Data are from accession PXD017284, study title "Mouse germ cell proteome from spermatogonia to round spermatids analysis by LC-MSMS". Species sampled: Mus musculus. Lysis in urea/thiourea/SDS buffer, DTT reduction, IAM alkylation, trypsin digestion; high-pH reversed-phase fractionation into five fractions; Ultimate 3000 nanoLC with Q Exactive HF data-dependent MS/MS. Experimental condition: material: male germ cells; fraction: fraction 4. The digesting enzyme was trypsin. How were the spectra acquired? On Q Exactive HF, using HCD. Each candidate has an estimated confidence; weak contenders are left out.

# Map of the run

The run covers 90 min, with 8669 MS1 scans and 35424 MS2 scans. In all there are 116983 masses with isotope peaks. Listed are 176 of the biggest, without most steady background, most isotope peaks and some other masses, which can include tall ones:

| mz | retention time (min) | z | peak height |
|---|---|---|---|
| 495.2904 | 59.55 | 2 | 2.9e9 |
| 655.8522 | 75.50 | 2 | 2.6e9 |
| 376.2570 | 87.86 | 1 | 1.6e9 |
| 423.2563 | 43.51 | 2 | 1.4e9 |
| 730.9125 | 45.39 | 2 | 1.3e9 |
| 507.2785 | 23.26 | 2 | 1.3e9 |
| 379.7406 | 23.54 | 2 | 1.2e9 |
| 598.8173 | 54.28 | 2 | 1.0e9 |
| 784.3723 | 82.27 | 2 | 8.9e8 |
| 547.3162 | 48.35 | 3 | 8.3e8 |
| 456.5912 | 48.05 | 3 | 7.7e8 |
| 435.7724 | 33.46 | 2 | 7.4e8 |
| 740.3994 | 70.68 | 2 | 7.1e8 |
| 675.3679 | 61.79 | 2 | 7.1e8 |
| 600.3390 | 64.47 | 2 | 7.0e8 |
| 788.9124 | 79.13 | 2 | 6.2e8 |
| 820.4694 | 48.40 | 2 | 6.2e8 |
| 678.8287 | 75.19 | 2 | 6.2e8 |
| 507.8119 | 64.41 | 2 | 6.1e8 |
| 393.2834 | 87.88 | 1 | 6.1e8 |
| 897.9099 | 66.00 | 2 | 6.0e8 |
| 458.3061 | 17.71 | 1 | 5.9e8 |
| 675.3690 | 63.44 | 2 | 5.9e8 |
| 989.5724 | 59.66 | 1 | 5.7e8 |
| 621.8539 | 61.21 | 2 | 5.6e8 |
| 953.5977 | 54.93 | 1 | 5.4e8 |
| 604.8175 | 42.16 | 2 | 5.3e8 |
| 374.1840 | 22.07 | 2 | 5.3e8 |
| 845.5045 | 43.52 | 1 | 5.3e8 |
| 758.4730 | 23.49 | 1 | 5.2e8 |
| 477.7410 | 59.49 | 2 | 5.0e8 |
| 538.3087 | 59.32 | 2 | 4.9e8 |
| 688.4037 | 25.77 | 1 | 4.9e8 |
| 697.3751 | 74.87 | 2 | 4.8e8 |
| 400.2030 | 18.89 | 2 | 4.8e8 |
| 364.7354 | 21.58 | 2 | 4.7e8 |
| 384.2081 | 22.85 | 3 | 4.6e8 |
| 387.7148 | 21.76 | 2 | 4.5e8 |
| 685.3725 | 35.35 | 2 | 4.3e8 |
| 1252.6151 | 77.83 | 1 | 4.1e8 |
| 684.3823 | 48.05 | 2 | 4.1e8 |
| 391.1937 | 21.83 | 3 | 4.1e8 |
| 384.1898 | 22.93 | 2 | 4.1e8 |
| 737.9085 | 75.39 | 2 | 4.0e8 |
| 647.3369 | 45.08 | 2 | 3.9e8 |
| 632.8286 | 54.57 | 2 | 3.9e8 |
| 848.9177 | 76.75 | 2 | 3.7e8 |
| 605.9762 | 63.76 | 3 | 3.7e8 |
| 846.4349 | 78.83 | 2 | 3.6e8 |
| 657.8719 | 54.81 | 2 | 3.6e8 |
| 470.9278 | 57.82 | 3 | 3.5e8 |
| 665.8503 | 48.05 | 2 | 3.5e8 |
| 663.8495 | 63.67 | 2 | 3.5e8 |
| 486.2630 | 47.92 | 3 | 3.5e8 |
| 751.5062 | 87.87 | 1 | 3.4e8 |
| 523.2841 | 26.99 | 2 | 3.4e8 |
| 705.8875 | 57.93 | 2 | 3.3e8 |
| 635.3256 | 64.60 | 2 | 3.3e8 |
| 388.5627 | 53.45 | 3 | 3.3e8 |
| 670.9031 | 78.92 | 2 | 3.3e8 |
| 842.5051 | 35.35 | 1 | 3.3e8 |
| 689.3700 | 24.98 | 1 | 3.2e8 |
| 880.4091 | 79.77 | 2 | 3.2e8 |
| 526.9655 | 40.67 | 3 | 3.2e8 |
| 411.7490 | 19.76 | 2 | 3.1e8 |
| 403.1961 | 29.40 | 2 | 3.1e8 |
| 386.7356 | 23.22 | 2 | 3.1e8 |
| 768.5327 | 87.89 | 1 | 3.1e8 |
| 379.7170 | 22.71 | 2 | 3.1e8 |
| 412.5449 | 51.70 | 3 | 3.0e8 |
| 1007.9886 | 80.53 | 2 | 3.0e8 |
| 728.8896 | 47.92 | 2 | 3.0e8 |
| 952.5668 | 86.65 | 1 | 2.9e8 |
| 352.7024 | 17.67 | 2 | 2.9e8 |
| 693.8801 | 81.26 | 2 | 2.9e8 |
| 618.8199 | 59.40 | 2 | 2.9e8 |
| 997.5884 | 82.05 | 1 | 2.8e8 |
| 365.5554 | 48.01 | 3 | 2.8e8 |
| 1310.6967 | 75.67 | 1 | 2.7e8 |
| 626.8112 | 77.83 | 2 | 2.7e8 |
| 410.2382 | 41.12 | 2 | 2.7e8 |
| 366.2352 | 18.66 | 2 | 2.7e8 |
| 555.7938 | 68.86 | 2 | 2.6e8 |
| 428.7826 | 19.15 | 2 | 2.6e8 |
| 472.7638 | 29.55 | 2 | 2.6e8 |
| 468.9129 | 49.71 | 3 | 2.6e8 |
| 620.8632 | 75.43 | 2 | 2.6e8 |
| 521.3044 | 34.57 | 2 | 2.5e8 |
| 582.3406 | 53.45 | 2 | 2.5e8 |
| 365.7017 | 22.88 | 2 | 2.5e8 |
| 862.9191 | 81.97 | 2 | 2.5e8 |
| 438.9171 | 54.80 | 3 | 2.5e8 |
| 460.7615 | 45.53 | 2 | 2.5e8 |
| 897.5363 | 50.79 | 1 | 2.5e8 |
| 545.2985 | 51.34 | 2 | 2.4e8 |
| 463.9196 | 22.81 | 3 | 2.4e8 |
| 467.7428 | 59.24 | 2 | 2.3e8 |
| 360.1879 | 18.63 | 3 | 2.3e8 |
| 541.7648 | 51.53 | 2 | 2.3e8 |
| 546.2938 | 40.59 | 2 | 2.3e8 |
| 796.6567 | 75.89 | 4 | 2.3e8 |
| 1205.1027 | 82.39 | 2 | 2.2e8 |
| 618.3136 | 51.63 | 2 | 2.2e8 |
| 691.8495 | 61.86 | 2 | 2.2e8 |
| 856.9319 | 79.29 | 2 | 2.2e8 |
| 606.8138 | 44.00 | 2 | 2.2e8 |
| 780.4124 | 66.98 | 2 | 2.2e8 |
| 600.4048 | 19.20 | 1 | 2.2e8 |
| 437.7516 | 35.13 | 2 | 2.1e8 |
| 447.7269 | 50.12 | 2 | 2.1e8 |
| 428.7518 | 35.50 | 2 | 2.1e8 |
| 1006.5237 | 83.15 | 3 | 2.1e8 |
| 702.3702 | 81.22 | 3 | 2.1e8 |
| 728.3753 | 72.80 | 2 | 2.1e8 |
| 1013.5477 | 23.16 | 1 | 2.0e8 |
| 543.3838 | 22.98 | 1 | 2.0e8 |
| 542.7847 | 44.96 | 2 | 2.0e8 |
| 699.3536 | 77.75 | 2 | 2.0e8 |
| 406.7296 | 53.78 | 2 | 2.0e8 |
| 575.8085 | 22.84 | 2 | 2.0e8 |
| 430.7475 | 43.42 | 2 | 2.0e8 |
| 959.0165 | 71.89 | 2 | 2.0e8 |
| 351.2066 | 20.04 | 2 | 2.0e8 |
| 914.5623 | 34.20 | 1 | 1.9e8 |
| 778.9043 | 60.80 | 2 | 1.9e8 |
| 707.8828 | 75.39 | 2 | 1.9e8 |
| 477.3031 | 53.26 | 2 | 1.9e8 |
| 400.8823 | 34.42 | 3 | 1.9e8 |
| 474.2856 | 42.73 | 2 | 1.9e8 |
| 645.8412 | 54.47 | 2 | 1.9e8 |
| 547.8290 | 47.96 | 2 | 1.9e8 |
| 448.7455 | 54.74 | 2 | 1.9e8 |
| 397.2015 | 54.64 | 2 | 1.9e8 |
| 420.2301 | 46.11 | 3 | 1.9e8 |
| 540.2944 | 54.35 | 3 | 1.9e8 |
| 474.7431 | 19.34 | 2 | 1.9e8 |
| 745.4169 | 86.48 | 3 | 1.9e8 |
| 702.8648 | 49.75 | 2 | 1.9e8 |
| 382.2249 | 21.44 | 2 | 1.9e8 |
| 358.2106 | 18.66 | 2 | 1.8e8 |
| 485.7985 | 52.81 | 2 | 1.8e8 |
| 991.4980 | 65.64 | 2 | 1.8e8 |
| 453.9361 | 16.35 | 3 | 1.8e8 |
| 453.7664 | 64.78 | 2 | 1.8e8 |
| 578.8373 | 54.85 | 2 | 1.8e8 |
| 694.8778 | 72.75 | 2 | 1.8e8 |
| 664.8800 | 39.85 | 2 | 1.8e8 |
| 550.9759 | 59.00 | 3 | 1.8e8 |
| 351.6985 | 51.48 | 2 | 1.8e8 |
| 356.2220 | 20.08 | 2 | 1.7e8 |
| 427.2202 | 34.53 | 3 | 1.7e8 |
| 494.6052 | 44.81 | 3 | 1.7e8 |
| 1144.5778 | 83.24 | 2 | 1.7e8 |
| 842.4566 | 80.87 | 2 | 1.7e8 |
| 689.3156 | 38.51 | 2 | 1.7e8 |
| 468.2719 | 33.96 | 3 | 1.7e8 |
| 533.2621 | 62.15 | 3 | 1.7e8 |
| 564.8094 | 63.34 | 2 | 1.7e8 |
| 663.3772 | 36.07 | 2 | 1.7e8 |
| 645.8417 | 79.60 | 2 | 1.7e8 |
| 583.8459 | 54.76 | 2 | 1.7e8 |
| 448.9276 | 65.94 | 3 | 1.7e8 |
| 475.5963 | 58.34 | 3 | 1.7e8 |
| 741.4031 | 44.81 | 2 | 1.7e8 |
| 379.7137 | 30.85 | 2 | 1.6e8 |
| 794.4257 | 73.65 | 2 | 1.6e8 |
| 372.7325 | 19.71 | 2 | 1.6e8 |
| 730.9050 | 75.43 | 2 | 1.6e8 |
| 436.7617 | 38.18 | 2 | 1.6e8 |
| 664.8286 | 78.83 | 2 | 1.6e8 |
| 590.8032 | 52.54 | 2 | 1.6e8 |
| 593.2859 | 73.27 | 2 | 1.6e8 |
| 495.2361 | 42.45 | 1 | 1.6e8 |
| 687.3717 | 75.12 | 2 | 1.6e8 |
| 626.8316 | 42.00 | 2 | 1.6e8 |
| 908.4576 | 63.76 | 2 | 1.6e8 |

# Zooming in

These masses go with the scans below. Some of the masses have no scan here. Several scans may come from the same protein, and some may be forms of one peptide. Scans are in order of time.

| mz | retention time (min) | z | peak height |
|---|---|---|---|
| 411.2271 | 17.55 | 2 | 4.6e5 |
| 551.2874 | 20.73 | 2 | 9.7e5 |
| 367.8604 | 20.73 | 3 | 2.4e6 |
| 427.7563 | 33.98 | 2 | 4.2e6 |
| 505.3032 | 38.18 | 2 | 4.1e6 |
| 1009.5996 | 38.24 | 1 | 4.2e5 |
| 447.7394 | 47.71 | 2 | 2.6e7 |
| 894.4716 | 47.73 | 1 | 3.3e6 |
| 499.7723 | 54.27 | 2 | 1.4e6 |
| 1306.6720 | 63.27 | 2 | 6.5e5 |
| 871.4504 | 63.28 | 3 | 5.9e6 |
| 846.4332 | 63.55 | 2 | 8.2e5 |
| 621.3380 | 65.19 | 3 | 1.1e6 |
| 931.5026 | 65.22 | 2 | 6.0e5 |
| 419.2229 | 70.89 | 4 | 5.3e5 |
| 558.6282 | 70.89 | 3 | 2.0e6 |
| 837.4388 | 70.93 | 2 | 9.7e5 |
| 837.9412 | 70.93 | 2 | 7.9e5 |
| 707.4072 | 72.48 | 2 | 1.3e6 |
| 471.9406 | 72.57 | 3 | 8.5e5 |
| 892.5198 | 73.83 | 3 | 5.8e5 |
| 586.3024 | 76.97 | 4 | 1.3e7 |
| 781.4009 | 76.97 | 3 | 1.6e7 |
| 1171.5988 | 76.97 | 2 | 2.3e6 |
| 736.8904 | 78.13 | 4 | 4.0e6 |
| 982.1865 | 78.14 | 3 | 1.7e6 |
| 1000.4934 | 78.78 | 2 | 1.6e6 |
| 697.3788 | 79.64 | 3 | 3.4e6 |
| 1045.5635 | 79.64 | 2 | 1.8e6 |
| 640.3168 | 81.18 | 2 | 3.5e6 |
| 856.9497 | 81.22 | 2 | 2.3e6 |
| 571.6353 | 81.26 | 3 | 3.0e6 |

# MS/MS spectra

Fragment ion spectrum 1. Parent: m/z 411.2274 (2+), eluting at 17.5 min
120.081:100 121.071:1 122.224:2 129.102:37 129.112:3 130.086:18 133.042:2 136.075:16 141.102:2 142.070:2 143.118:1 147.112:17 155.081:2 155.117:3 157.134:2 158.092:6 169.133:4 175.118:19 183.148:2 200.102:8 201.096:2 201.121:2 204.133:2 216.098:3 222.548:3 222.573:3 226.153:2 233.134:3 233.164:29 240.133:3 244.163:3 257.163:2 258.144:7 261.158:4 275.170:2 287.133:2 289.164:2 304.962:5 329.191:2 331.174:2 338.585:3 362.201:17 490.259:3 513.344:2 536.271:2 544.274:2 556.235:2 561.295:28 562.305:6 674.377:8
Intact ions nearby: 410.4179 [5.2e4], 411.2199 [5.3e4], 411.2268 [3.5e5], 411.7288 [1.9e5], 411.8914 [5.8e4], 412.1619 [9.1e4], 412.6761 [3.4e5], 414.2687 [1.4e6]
Labelled peaks:
- 120.081: Imm-F
- 129.102: y1-H2O
- 130.086: y1-NH3
- 147.112: y1
- 200.102: int. AQ
- 216.098: int. QS
- 233.164: a2
- 258.144: y2-NH3
- 261.158: b2
- 275.170: y2
- 287.133: int. AQS
- 362.201: y3
- 490.259: y4
- 544.274: y5-NH3
- 561.295: y5
- 674.377: y6
Assignment: FLAQSQK
Confidence: 99%
Protein: Protein virilizer homolog (Virma, A2AIV2)

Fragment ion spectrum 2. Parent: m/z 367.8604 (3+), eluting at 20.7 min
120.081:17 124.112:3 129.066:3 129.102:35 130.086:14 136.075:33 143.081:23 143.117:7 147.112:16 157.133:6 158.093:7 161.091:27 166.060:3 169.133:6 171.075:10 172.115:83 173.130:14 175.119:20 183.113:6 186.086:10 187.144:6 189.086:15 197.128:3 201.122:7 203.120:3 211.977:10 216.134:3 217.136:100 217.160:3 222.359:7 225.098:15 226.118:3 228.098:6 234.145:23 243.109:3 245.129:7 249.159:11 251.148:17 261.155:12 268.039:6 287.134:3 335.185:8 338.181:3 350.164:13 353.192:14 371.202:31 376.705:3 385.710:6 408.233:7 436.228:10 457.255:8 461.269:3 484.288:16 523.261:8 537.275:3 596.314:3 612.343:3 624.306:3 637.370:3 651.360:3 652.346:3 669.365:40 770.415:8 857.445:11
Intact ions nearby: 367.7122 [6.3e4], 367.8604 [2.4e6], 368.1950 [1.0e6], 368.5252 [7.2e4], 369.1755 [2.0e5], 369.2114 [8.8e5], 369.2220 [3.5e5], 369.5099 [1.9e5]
Labelled peaks:
- 129.102: y1-H2O
- 130.086: y1-NH3
- 147.112: y1
- 216.134: y2-H2O
- 217.136: a2
- 234.145: y2
- 245.129: b2
- 287.134: int. TGQ
- 335.185: y6²⁺
- 338.181: int. LHS
- 353.192: y3-H2O
- 371.202: y3
- 376.705: y7-H2O²⁺
- 385.710: y7²⁺
- 436.228: int. GQLH
- 484.288: y4
- 612.343: y5
- 651.360: y6-H2O
- 669.365: y6
- 770.415: y7
- 857.445: y8
Assignment: MISTGQLHSK
Confidence: 99%
Protein: Acrosomal protein KIAA1210 (Kiaa1210, E9Q0C6)

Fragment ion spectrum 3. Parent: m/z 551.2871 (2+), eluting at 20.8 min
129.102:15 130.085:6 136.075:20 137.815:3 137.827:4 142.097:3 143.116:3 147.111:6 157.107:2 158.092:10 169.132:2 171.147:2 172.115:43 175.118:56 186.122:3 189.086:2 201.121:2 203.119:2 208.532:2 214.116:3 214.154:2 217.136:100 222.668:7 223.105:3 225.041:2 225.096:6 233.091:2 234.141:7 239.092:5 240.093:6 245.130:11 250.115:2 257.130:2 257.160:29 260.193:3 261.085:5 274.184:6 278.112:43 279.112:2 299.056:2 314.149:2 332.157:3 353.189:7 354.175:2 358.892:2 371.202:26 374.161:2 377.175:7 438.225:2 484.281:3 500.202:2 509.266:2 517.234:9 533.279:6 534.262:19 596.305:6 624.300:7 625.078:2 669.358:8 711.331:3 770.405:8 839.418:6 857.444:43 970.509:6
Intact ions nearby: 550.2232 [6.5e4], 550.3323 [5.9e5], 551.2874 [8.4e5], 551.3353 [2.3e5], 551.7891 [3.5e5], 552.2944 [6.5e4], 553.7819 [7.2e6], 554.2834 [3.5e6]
Same neutral mass as scan 2, in a different charge state and at about the same time. The peaks in common include scan 2's b2, y1, y2, y3, y4, y6, y7 and y8.
Labelled peaks:
- 129.102: y1-H2O
- 130.085: y1-NH3
- 147.111: y1
- 217.136: a2
- 234.141: y2
- 245.130: b2
- 314.149: b3-H2O
- 332.157: b3
- 353.189: y3-H2O
- 354.175: y3-NH3
- 371.202: y3
- 374.161: int. STGQ
- 484.281: y4
- 669.358: y6
- 770.405: y7
- 839.418: y8-H2O
- 857.444: y8
- 970.509: y9
Assignment: MISTGQLHSK
Confidence: 99%
Protein: Acrosomal protein KIAA1210 (Kiaa1210, E9Q0C6)

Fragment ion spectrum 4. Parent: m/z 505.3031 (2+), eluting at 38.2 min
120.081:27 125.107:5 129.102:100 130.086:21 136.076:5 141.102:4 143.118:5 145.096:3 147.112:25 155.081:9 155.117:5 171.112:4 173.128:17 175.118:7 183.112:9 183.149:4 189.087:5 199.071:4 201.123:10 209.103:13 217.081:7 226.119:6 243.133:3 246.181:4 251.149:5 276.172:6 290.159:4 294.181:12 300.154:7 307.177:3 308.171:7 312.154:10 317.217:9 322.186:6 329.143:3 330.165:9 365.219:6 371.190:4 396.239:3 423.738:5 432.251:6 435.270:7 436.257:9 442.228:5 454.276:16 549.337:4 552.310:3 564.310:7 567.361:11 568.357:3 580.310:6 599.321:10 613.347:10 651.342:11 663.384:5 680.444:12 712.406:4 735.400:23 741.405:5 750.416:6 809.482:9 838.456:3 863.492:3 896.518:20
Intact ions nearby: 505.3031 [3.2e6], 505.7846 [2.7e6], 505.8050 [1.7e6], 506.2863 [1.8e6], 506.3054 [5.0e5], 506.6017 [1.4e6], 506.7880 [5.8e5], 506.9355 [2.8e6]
Labelled peaks:
- 129.102: y1-H2O
- 130.086: y1-NH3
- 147.112: y1
- 173.128: a2
- 183.112: b2-H2O
- 201.123: b2
- 246.181: y2
- 308.171: int. HAV
- 312.154: b3-H2O
- 317.217: y3
- 322.186: int. LHA
- 330.165: b3
- 396.239: y7-H2O²⁺
- 432.251: b8²⁺
- 435.270: int. LLHA
- 454.276: y4
- 567.361: y5
- 680.444: y6
- 809.482: y7
- 863.492: b8
- 896.518: y8
Assignment: LSELLHAVK
Confidence: 99%
Protein: Nucleolar pre-ribosomal-associated protein 1 (Urb1, Q571H0)
Probably mixed in: FKGEIAAFK/2 at m/z 505.79, with b2 276.172, y2 294.181, y3 365.219, y4 436.257, y5 549.337, y7 735.400

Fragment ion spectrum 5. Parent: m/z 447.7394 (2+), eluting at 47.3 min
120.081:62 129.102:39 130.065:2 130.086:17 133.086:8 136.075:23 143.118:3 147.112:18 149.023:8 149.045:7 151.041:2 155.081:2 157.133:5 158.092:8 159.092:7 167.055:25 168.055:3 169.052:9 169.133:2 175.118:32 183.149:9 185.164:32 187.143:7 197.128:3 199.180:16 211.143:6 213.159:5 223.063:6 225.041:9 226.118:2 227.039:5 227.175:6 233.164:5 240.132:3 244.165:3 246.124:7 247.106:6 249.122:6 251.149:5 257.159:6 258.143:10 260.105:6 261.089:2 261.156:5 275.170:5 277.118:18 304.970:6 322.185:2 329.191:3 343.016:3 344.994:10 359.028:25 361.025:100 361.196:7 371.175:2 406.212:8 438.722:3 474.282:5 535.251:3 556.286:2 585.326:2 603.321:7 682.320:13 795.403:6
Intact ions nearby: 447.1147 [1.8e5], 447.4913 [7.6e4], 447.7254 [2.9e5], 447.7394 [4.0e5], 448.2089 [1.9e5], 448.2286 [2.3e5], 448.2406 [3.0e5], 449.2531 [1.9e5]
Labelled peaks:
- 120.081: Imm-F
- 129.102: y1-H2O
- 130.086: y1-NH3
- 147.112: y1
- 185.164: a2
- 213.159: b2
- 257.159: y2-H2O
- 258.143: y2-NH3
- 275.170: y2
- 406.212: y3
- 535.251: y4
- 682.320: y5
- 795.403: y6
Assignment: VLFEMQK
Confidence: 99%
Protein: DENN domain containing 4A (Dennd4a, E9Q8V6)

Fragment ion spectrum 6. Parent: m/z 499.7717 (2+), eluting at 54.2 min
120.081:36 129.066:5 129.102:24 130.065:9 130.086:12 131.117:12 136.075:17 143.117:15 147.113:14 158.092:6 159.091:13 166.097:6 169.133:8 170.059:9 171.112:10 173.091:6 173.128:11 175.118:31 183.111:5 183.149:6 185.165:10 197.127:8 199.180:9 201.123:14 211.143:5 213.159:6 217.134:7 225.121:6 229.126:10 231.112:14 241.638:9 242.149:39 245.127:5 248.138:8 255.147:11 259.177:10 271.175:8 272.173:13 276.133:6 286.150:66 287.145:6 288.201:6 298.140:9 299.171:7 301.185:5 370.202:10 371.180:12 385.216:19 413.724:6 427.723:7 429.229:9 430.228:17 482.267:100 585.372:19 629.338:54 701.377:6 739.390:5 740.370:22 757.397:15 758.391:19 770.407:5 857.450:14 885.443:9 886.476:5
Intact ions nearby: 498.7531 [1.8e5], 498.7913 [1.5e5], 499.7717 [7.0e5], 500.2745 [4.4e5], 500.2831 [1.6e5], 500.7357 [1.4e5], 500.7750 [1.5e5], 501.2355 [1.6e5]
Labelled peaks:
- 129.066: b2
- 129.102: y1-H2O
- 130.086: y1-NH3
- 147.113: y1
- 242.149: b3
- 370.202: b4
- 629.338: y5
- 739.390: y6-H2O
- 740.370: y6-NH3
- 757.397: y6
Assignment: GALQTHMIK
Confidence: 40%
Alternatives: none of these (60%)
Protein: Zinc finger protein 236 (Zfp236, S4R299), if the peptide is right

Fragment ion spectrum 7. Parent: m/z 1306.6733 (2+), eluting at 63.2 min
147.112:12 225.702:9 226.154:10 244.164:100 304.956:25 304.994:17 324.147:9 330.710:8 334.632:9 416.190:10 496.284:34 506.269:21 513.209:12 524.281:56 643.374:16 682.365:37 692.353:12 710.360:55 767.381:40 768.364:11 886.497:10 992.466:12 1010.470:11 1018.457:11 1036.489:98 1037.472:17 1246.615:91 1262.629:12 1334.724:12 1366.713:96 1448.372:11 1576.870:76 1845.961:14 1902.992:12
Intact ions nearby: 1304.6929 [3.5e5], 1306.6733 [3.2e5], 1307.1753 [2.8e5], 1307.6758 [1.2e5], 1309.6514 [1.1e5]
Labelled peaks:
- 147.112: y1
- 226.154: y2-H2O
- 244.164: y2
- 324.147: int. HW
- 496.284: a5
- 506.269: b5-H2O
- 524.281: b5
- 643.374: y6
- 682.365: a6
- 692.353: b6-H2O
- 710.360: b6
- 767.381: b7
- 886.497: y9
- 1036.489: b10
- 1246.615: b12
- 1262.629: y25-NH3²⁺
- 1366.713: y14
- 1576.870: y16
- 1845.961: y19
- 1902.992: y20
Assignment: ATLTHWGPGDPLPGPTQGSVGQTIPK
Confidence: 90%
Protein: Nucleolar pre-ribosomal-associated protein 1 (Urb1, Q571H0)

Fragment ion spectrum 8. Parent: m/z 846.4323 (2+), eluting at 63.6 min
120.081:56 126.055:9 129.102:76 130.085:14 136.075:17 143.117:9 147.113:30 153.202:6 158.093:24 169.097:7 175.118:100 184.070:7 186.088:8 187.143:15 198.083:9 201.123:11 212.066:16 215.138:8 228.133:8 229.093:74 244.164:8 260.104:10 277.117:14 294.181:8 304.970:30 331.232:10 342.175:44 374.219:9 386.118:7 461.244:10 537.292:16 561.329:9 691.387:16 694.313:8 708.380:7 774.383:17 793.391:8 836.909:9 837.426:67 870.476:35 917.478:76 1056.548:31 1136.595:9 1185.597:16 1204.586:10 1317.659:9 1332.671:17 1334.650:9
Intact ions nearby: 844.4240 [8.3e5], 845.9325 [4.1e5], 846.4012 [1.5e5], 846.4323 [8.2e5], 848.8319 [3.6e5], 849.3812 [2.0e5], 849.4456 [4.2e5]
Labelled peaks:
- 120.081: Imm-F
- 158.093: y1-NH3
- 175.118: y1
- 212.066: b2-NH3
- 228.133: int. NL
- 229.093: b2
- 277.117: int. FE
- 342.175: b3
- 374.219: y3
- 537.292: y9²⁺
- 691.387: y6
- 774.383: b6
- 837.426: precursor-NH3²⁺
- 917.478: y8
- 1056.548: y9-NH3
- 1185.597: y10-NH3
- 1204.586: b10
- 1317.659: b11
- 1332.671: y11-NH3
Assignment: NNLFERPEGFLQAR isolated at M+1
Confidence: 99%
Protein: DENN domain containing 4A (Dennd4a, E9Q8V6)

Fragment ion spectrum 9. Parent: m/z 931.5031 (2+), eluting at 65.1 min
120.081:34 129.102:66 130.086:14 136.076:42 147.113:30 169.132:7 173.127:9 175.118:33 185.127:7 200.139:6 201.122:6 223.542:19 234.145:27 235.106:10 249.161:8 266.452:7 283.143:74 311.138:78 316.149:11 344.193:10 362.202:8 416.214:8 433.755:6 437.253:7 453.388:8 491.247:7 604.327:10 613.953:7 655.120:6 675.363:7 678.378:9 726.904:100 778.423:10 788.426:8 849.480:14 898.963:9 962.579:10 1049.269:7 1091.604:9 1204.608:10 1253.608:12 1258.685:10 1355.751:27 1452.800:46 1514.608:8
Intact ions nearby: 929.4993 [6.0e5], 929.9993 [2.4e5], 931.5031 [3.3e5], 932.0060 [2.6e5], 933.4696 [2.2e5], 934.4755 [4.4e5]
Labelled peaks:
- 120.081: Imm-F
- 129.102: y1-H2O
- 130.086: y1-NH3
- 136.076: Imm-Y
- 147.113: y1
- 185.127: int. LA
- 234.145: y2
- 283.143: a2
- 311.138: b2
- 344.193: y3-H2O
- 362.202: y3
- 437.253: int. PPNK
- 491.247: y4
- 604.327: y5
- 675.363: y6
- 678.378: y12²⁺
- 726.904: y13²⁺
- 1258.685: b11
- 1355.751: y12
- 1452.800: y13
Assignment: YFVPPNKDLLALEQSK
Confidence: 99%
Protein: Pyruvate dehydrogenase phosphatase regulatory subunit, mitochondrial (Pdpr, Q7TSQ8)

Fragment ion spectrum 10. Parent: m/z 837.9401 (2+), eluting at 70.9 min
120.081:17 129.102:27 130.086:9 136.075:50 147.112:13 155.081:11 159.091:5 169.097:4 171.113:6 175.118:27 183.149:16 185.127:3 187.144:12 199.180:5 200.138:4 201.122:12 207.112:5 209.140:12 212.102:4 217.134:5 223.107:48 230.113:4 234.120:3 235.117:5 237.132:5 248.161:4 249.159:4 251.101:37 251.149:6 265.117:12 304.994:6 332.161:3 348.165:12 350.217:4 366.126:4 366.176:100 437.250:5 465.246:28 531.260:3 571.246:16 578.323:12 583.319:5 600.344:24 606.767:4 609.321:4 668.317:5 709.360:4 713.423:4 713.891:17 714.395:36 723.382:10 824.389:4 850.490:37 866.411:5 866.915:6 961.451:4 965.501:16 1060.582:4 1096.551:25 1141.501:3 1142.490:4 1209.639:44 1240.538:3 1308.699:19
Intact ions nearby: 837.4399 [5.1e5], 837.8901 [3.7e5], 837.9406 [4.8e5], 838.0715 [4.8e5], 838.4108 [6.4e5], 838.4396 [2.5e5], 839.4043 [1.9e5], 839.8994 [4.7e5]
Labelled peaks:
- 175.118: y1
- 201.122: a2
- 209.140: int. HV-CO
- 212.102: int. PN
- 237.132: int. HV
- 251.149: int. LH
- 348.165: b3-H2O
- 350.217: int. LHV
- 366.176: b3
- 437.250: a4
- 465.246: b4
- 578.323: b5
- 583.319: y5-NH3
- 600.344: y5
- 709.360: b6
- 713.423: y6
- 714.395: y12-H2O²⁺
- 723.382: y12²⁺
- 824.389: b7
- 850.490: y7
- 961.451: b8
- 965.501: y8
- 1096.551: y9
- 1209.639: y10
- 1308.699: y11
Assignment: DLHVLMDHLPNTLR isolated at M+1
Confidence: 99%
Protein: Nucleolar pre-ribosomal-associated protein 1 (Urb1, Q571H0)

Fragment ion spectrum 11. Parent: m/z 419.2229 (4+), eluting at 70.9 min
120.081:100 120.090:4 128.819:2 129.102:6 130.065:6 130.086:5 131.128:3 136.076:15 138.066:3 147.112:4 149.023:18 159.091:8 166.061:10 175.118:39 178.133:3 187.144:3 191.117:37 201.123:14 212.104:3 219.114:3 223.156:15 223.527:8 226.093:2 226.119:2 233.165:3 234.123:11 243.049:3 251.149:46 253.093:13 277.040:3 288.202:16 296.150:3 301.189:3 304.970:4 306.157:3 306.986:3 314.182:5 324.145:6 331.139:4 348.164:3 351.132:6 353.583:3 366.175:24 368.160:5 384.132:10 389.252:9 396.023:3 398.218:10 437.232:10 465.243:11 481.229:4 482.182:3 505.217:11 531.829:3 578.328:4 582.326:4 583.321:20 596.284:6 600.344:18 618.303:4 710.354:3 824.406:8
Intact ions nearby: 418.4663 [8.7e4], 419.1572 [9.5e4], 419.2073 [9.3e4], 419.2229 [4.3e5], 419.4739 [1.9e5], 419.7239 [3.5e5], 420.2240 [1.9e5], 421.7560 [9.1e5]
Labelled peaks:
- 175.118: y1
- 201.123: a2
- 288.202: y2
- 348.164: b3-H2O
- 366.175: b3
- 384.132: int. MDH
- 389.252: y3
- 465.243: b4
- 481.229: b8²⁺
- 578.328: b5
- 582.326: y5-H2O
- 583.321: y5-NH3
- 600.344: y5
- 824.406: b7
Assignment: DLHVLMDHLPNTLR
Confidence: 99%
Protein: Nucleolar pre-ribosomal-associated protein 1 (Urb1, Q571H0)

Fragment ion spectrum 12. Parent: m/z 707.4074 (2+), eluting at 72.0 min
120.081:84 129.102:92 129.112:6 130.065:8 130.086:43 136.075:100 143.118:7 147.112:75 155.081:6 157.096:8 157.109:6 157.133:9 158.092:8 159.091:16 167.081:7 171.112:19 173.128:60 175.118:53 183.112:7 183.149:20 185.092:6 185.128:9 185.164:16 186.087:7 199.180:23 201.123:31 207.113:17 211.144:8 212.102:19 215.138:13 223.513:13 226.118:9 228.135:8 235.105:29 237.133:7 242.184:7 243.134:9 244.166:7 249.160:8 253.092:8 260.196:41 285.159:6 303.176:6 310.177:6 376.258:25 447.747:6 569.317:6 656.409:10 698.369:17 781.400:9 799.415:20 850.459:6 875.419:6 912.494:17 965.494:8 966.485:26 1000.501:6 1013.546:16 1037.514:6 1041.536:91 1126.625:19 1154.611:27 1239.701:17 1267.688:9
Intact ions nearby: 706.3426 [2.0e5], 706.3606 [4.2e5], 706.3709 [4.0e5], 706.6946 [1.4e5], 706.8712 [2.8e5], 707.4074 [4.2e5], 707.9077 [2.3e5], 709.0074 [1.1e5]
Labelled peaks:
- 129.102: y1-H2O
- 129.112: a1
- 130.086: y1-NH3
- 147.112: y1
- 242.184: y2-H2O
- 260.196: y2
- 447.747: b8-H2O²⁺
- 569.317: b5
- 698.369: b6
- 781.400: b7-H2O
- 799.415: b7
- 912.494: b8
- 1013.546: a9
- 1041.536: b9
- 1126.625: a10
- 1154.611: b10
- 1239.701: y11-H2O
- 1267.688: b11
Assignment: RMPALETLEILK
Confidence: 99%
Protein: Pyruvate dehydrogenase phosphatase regulatory subunit, mitochondrial (Pdpr, Q7TSQ8)

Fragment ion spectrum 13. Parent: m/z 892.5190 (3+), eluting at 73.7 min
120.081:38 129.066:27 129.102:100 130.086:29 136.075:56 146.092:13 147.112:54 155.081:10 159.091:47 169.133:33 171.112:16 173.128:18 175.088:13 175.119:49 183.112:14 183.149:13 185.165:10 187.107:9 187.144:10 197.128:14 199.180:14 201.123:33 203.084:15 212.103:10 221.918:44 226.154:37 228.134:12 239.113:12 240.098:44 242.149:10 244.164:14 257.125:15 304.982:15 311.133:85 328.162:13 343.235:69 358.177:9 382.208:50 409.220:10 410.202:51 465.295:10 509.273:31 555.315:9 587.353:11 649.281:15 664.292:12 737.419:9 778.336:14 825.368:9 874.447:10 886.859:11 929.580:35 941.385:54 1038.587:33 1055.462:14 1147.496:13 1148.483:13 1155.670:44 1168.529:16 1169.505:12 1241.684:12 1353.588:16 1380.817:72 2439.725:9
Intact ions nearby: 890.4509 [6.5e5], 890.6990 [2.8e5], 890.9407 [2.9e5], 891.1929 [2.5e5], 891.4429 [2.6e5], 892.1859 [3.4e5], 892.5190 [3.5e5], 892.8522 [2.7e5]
Labelled peaks:
- 129.102: y1-H2O
- 130.086: y1-NH3
- 147.112: y1
- 239.113: b2-H2O
- 240.098: b2-NH3
- 242.149: int. AAV
- 257.125: b2
- 311.133: b3-NH3
- 328.162: b3
- 343.235: y3
- 409.220: b4-H2O
- 410.202: b4-NH3
- 465.295: y9²⁺
- 509.273: b5-NH3
- 587.353: int. PPPPVV
- 929.580: y9
- 1155.670: y11
- 1380.817: y13
Assignment: QQAVVLAEAAVTIPKPEPPPPVVPVK isolated at M+1
Confidence: 90%
Protein: Histone-lysine N-methyltransferase 2B (Kmt2b, O08550)

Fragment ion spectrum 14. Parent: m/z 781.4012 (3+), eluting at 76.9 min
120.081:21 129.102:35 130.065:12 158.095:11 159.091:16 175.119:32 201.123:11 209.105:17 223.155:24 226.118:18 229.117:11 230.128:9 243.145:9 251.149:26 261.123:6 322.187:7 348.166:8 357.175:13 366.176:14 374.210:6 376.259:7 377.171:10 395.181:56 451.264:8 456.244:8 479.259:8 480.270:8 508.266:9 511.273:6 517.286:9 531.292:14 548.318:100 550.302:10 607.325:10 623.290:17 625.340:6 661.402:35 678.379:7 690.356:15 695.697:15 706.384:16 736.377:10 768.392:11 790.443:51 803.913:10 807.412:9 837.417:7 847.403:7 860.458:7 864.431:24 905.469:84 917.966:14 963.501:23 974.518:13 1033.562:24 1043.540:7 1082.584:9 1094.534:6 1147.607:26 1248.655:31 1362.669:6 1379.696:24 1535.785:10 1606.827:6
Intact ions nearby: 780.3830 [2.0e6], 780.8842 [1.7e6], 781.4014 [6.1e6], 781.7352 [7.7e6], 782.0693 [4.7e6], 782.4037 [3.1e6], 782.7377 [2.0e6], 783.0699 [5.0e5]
Labelled peaks:
- 159.091: Imm-W
- 175.119: y1
- 201.123: int. LD-CO
- 209.105: int. AH
- 223.155: int. HL-CO
- 229.117: int. LD
- 230.128: a2
- 243.145: int. NK
- 251.149: int. HL
- 261.123: int. PY
- 322.187: int. AHL
- 357.175: int. DIAG
- 366.176: int. HLD
- 374.210: int. IPY
- 377.171: b3-H2O
- 395.181: b3
- 451.264: y3
- 479.259: int. HLDI
- 480.270: a4
- 508.266: b4
- 517.286: y8²⁺
- 531.292: y4-NH3
- 548.318: y4
- 623.290: b5
- 661.402: y5
- 690.356: y11²⁺
- 695.697: y18³⁺
- 736.377: b6
- 768.392: y13²⁺
- 790.443: y6
- 803.913: y14²⁺
- 807.412: b7
- 860.458: y15²⁺
- 864.431: b8
- 905.469: y7
- 917.966: y16²⁺
- 963.501: b9
- 974.518: y17²⁺
- 1033.562: y8
- 1094.534: b10
- 1147.607: y9
- 1248.655: y10
- 1362.669: y11-NH3
- 1379.696: y11
- 1535.785: y13
- 1606.827: y14
Assignment: WAHLDIAGVMTNKDEIPYLR
Confidence: 99%
Protein: Cytosol aminopeptidase (Lap3, Q9CPY7)

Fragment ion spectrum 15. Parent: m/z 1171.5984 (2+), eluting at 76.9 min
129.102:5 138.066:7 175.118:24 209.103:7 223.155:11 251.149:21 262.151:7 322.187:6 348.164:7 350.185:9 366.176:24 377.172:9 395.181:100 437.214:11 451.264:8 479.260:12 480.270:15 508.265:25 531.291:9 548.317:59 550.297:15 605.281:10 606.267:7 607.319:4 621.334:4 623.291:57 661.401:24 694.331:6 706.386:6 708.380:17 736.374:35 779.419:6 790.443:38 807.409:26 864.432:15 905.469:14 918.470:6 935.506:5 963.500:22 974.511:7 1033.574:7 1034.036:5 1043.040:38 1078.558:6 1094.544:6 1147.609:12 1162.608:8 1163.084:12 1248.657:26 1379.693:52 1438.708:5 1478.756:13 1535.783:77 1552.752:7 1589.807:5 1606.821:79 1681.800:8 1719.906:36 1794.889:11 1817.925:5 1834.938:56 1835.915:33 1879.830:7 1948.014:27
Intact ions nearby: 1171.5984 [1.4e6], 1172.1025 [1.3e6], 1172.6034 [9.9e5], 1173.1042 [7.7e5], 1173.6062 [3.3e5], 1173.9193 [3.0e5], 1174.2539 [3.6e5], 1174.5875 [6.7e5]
The same neutral mass as scan 14, in a different charge state and at about the same time. The peaks in common include scan 14's y7, y8, y9, y10, y11, y13, y14 and y17²⁺.
Labelled peaks:
- 175.118: y1
- 209.103: int. AH
- 223.155: int. HL-CO
- 251.149: int. HL
- 322.187: int. AHL
- 366.176: int. HLD
- 377.172: b3-H2O
- 395.181: b3
- 437.214: int. AHLD
- 451.264: y3
- 479.260: int. HLDI
- 480.270: a4
- 508.265: b4
- 531.291: y4-NH3
- 548.317: y4
- 605.281: b5-H2O
- 623.291: b5
- 661.401: y5
- 708.380: a6
- 736.374: b6
- 779.419: a7
- 790.443: y6
- 807.409: b7
- 864.432: b8
- 905.469: y7
- 935.506: a9
- 963.500: b9
- 974.511: y17²⁺
- 1033.574: y8
- 1034.036: y18-H2O²⁺
- 1043.040: y18²⁺
- 1078.558: y19²⁺
- 1094.544: b10
- 1147.609: y9
- 1163.084: precursor-NH3²⁺
- 1248.657: y10
- 1379.693: y11
- 1478.756: y12
- 1535.783: y13
- 1552.752: b14
- 1589.807: y14-NH3
- 1606.821: y14
- 1681.800: b15
- 1719.906: y15
- 1794.889: b16
- 1834.938: y16
- 1948.014: y17
Assignment: WAHLDIAGVMTNKDEIPYLR
Confidence: 99%
Protein: Cytosol aminopeptidase (Lap3, Q9CPY7)

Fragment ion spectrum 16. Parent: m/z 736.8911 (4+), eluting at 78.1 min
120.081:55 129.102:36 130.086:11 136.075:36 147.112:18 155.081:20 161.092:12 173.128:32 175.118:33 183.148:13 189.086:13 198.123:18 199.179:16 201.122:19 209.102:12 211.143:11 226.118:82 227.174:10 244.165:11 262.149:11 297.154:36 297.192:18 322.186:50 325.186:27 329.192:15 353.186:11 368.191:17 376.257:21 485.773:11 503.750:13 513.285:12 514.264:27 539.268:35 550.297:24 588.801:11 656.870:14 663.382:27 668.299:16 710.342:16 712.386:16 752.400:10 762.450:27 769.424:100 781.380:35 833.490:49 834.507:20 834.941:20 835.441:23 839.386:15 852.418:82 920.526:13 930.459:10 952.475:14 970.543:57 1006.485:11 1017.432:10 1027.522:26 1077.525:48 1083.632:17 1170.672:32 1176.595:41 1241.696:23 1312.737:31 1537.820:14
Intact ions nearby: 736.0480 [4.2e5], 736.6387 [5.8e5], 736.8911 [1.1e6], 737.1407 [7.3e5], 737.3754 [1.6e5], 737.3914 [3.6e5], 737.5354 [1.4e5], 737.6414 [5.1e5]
Labelled peaks:
- 120.081: Imm-F
- 155.081: int. PG
- 161.092: a2
- 173.128: int. SL-CO
- 175.118: y1
- 189.086: b2
- 201.122: int. SL
- 209.102: int. HA
- 226.118: y3²⁺
- 297.154: int. PQA
- 322.186: y2
- 325.186: int. PGAV
- 368.191: int. PQAA
- 485.773: y8²⁺
- 503.750: b10²⁺
- 513.285: y14³⁺
- 539.268: b11²⁺
- 550.297: y4
- 588.801: b12²⁺
- 656.870: y12²⁺
- 663.382: y5
- 668.299: b6
- 712.386: y13-NH3²⁺
- 762.450: y6
- 769.424: y14²⁺
- 781.380: b7
- 833.490: y7
- 834.941: y15²⁺
- 835.441: y15²⁺+i
- 852.418: b8
- 970.543: y8
- 1006.485: b10
- 1077.525: b11
- 1083.632: y9
- 1176.595: b12
- 1241.696: y11
- 1312.737: y12
Assignment: TSVDQHLAPGAVVMPQAASLHAVIVEFR isolated at M+1
Confidence: 99%
Protein: Protein arginine N-methyltransferase 7 (Prmt7, Q922X9)

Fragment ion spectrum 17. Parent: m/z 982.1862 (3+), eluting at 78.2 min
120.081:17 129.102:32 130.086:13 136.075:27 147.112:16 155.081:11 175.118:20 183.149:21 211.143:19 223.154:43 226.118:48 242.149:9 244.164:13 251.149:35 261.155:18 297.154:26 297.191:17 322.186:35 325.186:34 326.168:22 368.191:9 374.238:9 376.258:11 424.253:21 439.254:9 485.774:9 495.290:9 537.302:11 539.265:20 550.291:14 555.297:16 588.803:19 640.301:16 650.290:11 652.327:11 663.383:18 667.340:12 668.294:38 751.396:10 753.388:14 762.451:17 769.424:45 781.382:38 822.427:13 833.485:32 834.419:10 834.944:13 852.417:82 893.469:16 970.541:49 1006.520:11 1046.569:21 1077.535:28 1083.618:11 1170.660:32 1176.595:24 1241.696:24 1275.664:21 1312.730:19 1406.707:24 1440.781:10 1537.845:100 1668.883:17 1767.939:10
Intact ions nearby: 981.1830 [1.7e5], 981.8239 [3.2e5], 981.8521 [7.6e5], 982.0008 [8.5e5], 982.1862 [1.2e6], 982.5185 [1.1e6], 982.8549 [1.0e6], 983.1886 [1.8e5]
Labelled peaks:
- 120.081: Imm-F
- 155.081: int. PG
- 175.118: y1
- 223.154: int. HL-CO
- 226.118: y3²⁺
- 251.149: int. HL
- 297.154: int. PQA
- 322.186: y2
- 325.186: int. PGAV
- 368.191: int. PQAA
- 424.253: int. PGAVV
- 485.774: y8²⁺
- 539.265: b11²⁺
- 550.291: y4
- 555.297: int. PGAVVM
- 588.803: b12²⁺
- 640.301: a6
- 650.290: b6-H2O
- 663.383: y5
- 668.294: b6
- 753.388: a7
- 762.451: y6
- 769.424: y14²⁺
- 781.382: b7
- 833.485: y7
- 834.944: y15²⁺
- 852.417: b8
- 970.541: y8
- 1046.569: y20²⁺
- 1077.535: b11
- 1083.618: y9
- 1170.660: y10
- 1176.595: b12
- 1241.696: y11
- 1275.664: b13
- 1312.730: y12
- 1406.707: b14
- 1440.781: y13
- 1537.845: y14
- 1668.883: y15
- 1767.939: y16
Assignment: TSVDQHLAPGAVVMPQAASLHAVIVEFR isolated at M+1
Confidence: 99%
Protein: Protein arginine N-methyltransferase 7 (Prmt7, Q922X9)

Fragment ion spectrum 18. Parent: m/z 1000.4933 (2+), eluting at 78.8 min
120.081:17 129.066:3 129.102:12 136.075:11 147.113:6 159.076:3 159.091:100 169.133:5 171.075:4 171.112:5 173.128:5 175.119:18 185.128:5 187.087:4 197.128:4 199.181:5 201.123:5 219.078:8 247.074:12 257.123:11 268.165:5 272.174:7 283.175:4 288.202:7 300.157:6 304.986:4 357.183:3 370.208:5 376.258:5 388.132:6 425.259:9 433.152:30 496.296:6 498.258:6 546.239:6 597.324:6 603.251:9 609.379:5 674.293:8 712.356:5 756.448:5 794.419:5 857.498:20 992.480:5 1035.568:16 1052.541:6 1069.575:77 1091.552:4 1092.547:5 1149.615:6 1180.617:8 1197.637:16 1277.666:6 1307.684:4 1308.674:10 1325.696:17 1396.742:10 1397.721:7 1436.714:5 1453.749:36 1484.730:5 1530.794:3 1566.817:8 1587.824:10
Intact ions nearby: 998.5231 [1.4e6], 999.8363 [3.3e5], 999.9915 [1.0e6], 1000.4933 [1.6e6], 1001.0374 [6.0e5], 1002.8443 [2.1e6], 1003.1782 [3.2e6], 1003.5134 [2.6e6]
Labelled peaks:
- 120.081: Imm-F
- 129.066: int. GA
- 159.091: Imm-W
- 171.112: int. LG
- 175.119: y1
- 185.128: int. LA
- 219.078: a2
- 247.074: b2
- 257.123: int. QQ
- 288.202: y2
- 370.208: int. LGAQ
- 425.259: y3
- 433.152: b3
- 496.296: y4
- 546.239: b4
- 603.251: b5
- 609.379: y5
- 674.293: b6
- 756.448: y6
- 857.498: y7
- 1052.541: y9-NH3
- 1069.575: y9
- 1180.617: y10-NH3
- 1197.637: y10
- 1307.684: y11-H2O
- 1308.674: y11-NH3
- 1325.696: y11
- 1396.742: y12
- 1436.714: y13-NH3
- 1453.749: y13
- 1566.817: y14
Assignment: DMWLGAQQPDTFLAHIR isolated at M+1
Confidence: 99%
Protein: Nucleolar pre-ribosomal-associated protein 1 (Urb1, Q571H0)

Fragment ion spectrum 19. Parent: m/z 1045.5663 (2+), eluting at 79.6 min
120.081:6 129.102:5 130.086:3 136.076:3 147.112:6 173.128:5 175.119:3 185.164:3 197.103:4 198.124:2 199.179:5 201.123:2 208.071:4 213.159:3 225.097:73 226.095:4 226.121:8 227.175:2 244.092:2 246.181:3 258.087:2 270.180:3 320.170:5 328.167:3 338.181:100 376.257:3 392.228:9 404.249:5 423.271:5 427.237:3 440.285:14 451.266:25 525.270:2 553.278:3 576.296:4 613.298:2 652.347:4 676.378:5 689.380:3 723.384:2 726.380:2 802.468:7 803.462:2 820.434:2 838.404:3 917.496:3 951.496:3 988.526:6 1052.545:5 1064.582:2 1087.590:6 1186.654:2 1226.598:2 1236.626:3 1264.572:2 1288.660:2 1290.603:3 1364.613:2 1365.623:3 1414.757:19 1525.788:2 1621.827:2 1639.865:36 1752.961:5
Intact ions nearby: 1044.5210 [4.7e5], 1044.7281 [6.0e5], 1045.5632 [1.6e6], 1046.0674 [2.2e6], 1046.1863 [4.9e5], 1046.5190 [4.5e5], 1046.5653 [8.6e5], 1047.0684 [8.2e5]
Labelled peaks:
- 129.102: y1-H2O
- 130.086: y1-NH3
- 147.112: y1
- 197.103: a2
- 199.179: int. IL-CO
- 225.097: b2
- 227.175: int. IL
- 246.181: y2
- 270.180: int. VVA
- 320.170: b3-H2O
- 328.167: int. PMV
- 338.181: b3
- 404.249: y4
- 423.271: a4
- 427.237: int. PMVV
- 451.266: b4
- 553.278: int. PQPMV
- 576.296: y6
- 613.298: int. PMVVAD
- 652.347: int. PQPMVV
- 676.378: b6
- 689.380: y7
- 802.468: y8
- 820.434: y16²⁺
- 917.496: y9
- 988.526: y10
- 1087.590: y11
- 1186.654: y12
- 1288.660: b12
- 1414.757: y14
- 1525.788: y15-NH3
- 1639.865: y16
- 1752.961: y17
Assignment: SHILPQPMVVADLLGDSAVK
Confidence: 99%
Protein: Nucleolar pre-ribosomal-associated protein 1 (Urb1, Q571H0)

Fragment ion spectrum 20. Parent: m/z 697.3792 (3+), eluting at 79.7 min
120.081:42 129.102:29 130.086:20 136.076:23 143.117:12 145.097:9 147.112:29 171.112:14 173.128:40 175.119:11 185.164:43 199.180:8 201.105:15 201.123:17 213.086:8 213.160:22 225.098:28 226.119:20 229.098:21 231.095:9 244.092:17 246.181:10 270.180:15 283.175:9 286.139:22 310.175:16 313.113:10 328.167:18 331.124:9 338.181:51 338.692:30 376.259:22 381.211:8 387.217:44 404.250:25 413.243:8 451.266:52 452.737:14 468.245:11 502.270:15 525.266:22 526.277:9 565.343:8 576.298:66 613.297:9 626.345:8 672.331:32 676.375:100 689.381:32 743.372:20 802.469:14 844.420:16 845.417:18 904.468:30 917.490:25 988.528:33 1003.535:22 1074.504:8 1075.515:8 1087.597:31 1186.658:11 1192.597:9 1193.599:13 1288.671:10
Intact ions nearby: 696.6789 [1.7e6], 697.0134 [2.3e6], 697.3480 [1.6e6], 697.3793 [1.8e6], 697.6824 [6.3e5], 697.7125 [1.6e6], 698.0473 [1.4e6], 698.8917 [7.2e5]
Same neutral mass as scan 19, in a different charge state and at about the same time. Recurring here: scan 19's y4, y6, y7, y8, y9, y10, y11 and y12.
Labelled peaks:
- 129.102: y1-H2O
- 130.086: y1-NH3
- 143.117: int. VA-CO
- 147.112: y1
- 171.112: int. VA
- 201.105: int. PM-CO
- 225.098: b2
- 226.119: int. PQ
- 229.098: int. PM
- 246.181: y2
- 286.139: int. VAD
- 328.167: int. PMV
- 331.124: int. GDSA
- 338.181: b3
- 338.692: b6²⁺
- 387.217: b7²⁺
- 404.250: y4
- 451.266: b4
- 452.737: b8²⁺
- 502.270: b9²⁺
- 576.298: y6
- 613.297: int. PMVVAD
- 676.375: b6
- 689.381: y7
- 802.469: y8
- 904.468: b8
- 917.490: y9
- 988.528: y10
- 1003.535: b9
- 1087.597: y11
- 1186.658: y12
- 1288.671: b12
Assignment: SHILPQPMVVADLLGDSAVK
Confidence: 99%
Protein: Nucleolar pre-ribosomal-associated protein 1 (Urb1, Q571H0)
Probably mixed in: IVGLDQVTGMTETAFGSAYK/3 at m/z 696.68, with b2 213.160, b3 270.180, y2 310.175, y3 381.211, y4 468.245, y5 525.266, b6 626.345, y6 672.331, y7 743.372, y8 844.420, y10 1074.504

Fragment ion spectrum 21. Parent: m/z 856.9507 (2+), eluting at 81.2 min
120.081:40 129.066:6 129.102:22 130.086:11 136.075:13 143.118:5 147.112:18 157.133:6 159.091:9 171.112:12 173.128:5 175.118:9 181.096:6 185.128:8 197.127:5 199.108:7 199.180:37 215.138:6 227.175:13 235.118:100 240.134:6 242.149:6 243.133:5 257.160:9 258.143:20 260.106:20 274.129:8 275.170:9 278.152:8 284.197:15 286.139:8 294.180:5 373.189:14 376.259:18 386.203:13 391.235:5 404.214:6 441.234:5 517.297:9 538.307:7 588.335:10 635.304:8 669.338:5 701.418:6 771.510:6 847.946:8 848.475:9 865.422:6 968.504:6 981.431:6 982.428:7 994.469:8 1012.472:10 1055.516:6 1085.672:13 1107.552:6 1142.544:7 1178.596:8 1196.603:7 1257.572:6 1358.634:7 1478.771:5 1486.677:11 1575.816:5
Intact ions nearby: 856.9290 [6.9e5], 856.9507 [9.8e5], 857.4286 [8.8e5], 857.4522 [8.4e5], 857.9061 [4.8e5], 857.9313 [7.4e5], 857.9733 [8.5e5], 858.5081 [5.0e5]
Labelled peaks:
- 120.081: Imm-F
- 129.102: y1-H2O
- 130.086: y1-NH3
- 147.112: y1
- 157.133: int. LA-CO
- 159.091: Imm-W
- 171.112: int. PT-CO
- 181.096: int. PT-H2O
- 185.128: int. LA
- 197.127: int. TL-H2O
- 199.108: int. PT
- 215.138: int. TL
- 235.118: b2
- 243.133: int. LE
- 257.160: y2-H2O
- 258.143: y2-NH3
- 275.170: y2
- 386.203: y3-H2O
- 404.214: y3
- 441.234: int. PTLE
- 517.297: y4
- 588.335: y5
- 701.418: y6
- 847.946: precursor-H2O²⁺
- 848.475: y7
- 865.422: b7
- 994.469: b8-H2O
- 1012.472: b8
- 1107.552: b9-H2O
- 1178.596: b10-H2O
- 1196.603: b10
- 1478.771: y12
- 1575.816: y13
Assignment: HPTLETWFLALEQK
Confidence: 99%
Protein: Nucleolar pre-ribosomal-associated protein 1 (Urb1, Q571H0)

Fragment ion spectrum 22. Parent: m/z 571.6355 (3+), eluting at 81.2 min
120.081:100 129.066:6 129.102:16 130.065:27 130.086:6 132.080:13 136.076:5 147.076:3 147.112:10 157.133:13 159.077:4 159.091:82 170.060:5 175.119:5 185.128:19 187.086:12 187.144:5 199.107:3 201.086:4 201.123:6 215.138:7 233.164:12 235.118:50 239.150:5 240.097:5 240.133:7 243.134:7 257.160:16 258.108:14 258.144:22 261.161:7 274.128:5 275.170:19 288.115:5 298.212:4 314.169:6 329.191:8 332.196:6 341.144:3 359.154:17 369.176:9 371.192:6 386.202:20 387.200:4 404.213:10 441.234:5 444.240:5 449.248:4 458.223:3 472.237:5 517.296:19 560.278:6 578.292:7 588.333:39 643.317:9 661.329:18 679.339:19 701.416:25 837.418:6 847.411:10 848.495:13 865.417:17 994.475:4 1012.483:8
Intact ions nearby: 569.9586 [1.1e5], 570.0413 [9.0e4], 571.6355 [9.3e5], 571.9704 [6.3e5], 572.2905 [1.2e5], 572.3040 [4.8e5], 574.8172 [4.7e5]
Same neutral mass as scan 21, in a different charge state and at about the same time. Shared peaks include scan 21's b7, b8, y1, y2, y3, y4, y5 and y6.
Labelled peaks:
- 120.081: Imm-F
- 129.102: y1-H2O
- 130.086: y1-NH3
- 147.112: y1
- 157.133: int. LA-CO
- 159.091: Imm-W
- 185.128: int. LA
- 187.144: int. TL-CO
- 199.107: int. PT
- 215.138: int. TL
- 233.164: int. FL-CO
- 235.118: b2
- 240.097: int. EQ-H2O
- 243.134: int. LE
- 257.160: y2-H2O
- 258.108: int. EQ
- 258.144: y2-NH3
- 261.161: int. FL
- 275.170: y2
- 298.212: int. LAL
- 314.169: int. ALE
- 332.196: int. FLA
- 371.192: int. LEQ
- 386.202: y3-H2O
- 404.213: y3
- 441.234: int. PTLE
- 449.248: b4
- 517.296: y4
- 560.278: b5-H2O
- 578.292: b5
- 588.333: y5
- 661.329: b6-H2O
- 679.339: b6
- 701.416: y6
- 837.418: a7
- 847.411: b7-H2O
- 865.417: b7
- 994.475: b8-H2O
- 1012.483: b8
Assignment: HPTLETWFLALEQK
Confidence: 99%
Protein: Nucleolar pre-ribosomal-associated protein 1 (Urb1, Q571H0)

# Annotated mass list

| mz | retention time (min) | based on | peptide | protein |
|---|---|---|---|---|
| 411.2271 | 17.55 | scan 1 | FLAQSQK | Virma |
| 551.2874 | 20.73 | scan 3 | MISTGQLHSK | Kiaa1210 |
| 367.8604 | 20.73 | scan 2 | MISTGQLHSK | Kiaa1210 |
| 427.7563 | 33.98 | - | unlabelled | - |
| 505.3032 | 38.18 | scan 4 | LSELLHAVK | Urb1 |
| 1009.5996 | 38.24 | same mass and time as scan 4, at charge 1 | LSELLHAVK | Urb1 |
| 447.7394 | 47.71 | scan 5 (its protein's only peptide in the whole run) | VLFEMQK | Dennd4a (rests on one peptide) |
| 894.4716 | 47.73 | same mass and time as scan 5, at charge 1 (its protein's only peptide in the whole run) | VLFEMQK | Dennd4a (rests on one peptide) |
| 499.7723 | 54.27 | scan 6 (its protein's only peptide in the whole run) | GALQTHMIK (only a guess) | Zfp236, if the peptide is right (rests on one peptide) |
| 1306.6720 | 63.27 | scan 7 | ATLTHWGPGDPLPGPTQGSVGQTIPK | Urb1 |
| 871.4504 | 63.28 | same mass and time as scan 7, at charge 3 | ATLTHWGPGDPLPGPTQGSVGQTIPK | Urb1 |
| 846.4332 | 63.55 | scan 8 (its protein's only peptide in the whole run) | NNLFERPEGFLQAR isolated at M+1 | Dennd4a (rests on one peptide) |
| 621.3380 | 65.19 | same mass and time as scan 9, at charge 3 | YFVPPNKDLLALEQSK | Pdpr |
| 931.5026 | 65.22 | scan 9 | YFVPPNKDLLALEQSK | Pdpr |
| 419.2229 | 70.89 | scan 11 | DLHVLMDHLPNTLR | Urb1 |
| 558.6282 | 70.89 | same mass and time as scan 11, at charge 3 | DLHVLMDHLPNTLR | Urb1 |
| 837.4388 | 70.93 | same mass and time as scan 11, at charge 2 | DLHVLMDHLPNTLR | Urb1 |
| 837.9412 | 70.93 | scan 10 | DLHVLMDHLPNTLR isolated at M+1 | Urb1 |
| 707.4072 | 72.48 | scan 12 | RMPALETLEILK | Pdpr |
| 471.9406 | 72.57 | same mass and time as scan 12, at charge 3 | RMPALETLEILK | Pdpr |
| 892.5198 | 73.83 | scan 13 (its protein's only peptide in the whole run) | QQAVVLAEAAVTIPKPEPPPPVVPVK isolated at M+1 | Kmt2b (rests on one peptide) |
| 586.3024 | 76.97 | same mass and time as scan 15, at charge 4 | WAHLDIAGVMTNKDEIPYLR | Lap3 |
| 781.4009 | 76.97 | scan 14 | WAHLDIAGVMTNKDEIPYLR | Lap3 |
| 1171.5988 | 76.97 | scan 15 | WAHLDIAGVMTNKDEIPYLR | Lap3 |
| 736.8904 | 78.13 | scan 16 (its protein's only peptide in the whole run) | TSVDQHLAPGAVVMPQAASLHAVIVEFR isolated at M+1 | Prmt7 (rests on one peptide) |
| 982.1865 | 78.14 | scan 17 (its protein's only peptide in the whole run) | TSVDQHLAPGAVVMPQAASLHAVIVEFR isolated at M+1 | Prmt7 (rests on one peptide) |
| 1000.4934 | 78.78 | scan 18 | DMWLGAQQPDTFLAHIR isolated at M+1 | Urb1 |
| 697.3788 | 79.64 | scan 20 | SHILPQPMVVADLLGDSAVK | Urb1 |
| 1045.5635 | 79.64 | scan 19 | SHILPQPMVVADLLGDSAVK | Urb1 |
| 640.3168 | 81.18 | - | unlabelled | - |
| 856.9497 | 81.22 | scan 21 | HPTLETWFLALEQK | Urb1 |
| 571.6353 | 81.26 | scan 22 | HPTLETWFLALEQK | Urb1 |

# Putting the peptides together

- Scans 4, 7, 10, 11, 18, 19, 20, 21 and 22: 6 peptides of Nucleolar pre-ribosomal-associated protein 1 (Urb1, Q571H0). These scans cover residues 1015-1028, 1334-1347, 1412-1420, 2060-2085, 2126-2145 and 2223-2239 of its 2274 residues.
- Scans 5 and 8: 2 peptides of DENN domain containing 4A (Dennd4a, E9Q8V6). These scans cover residues 706-719 and 833-839 of its 1869 residues.
- Scans 9 and 12: 2 peptides of Pyruvate dehydrogenase phosphatase regulatory subunit, mitochondrial (Pdpr, Q7TSQ8). These scans cover residues 341-352 and 483-498 of its 878 residues.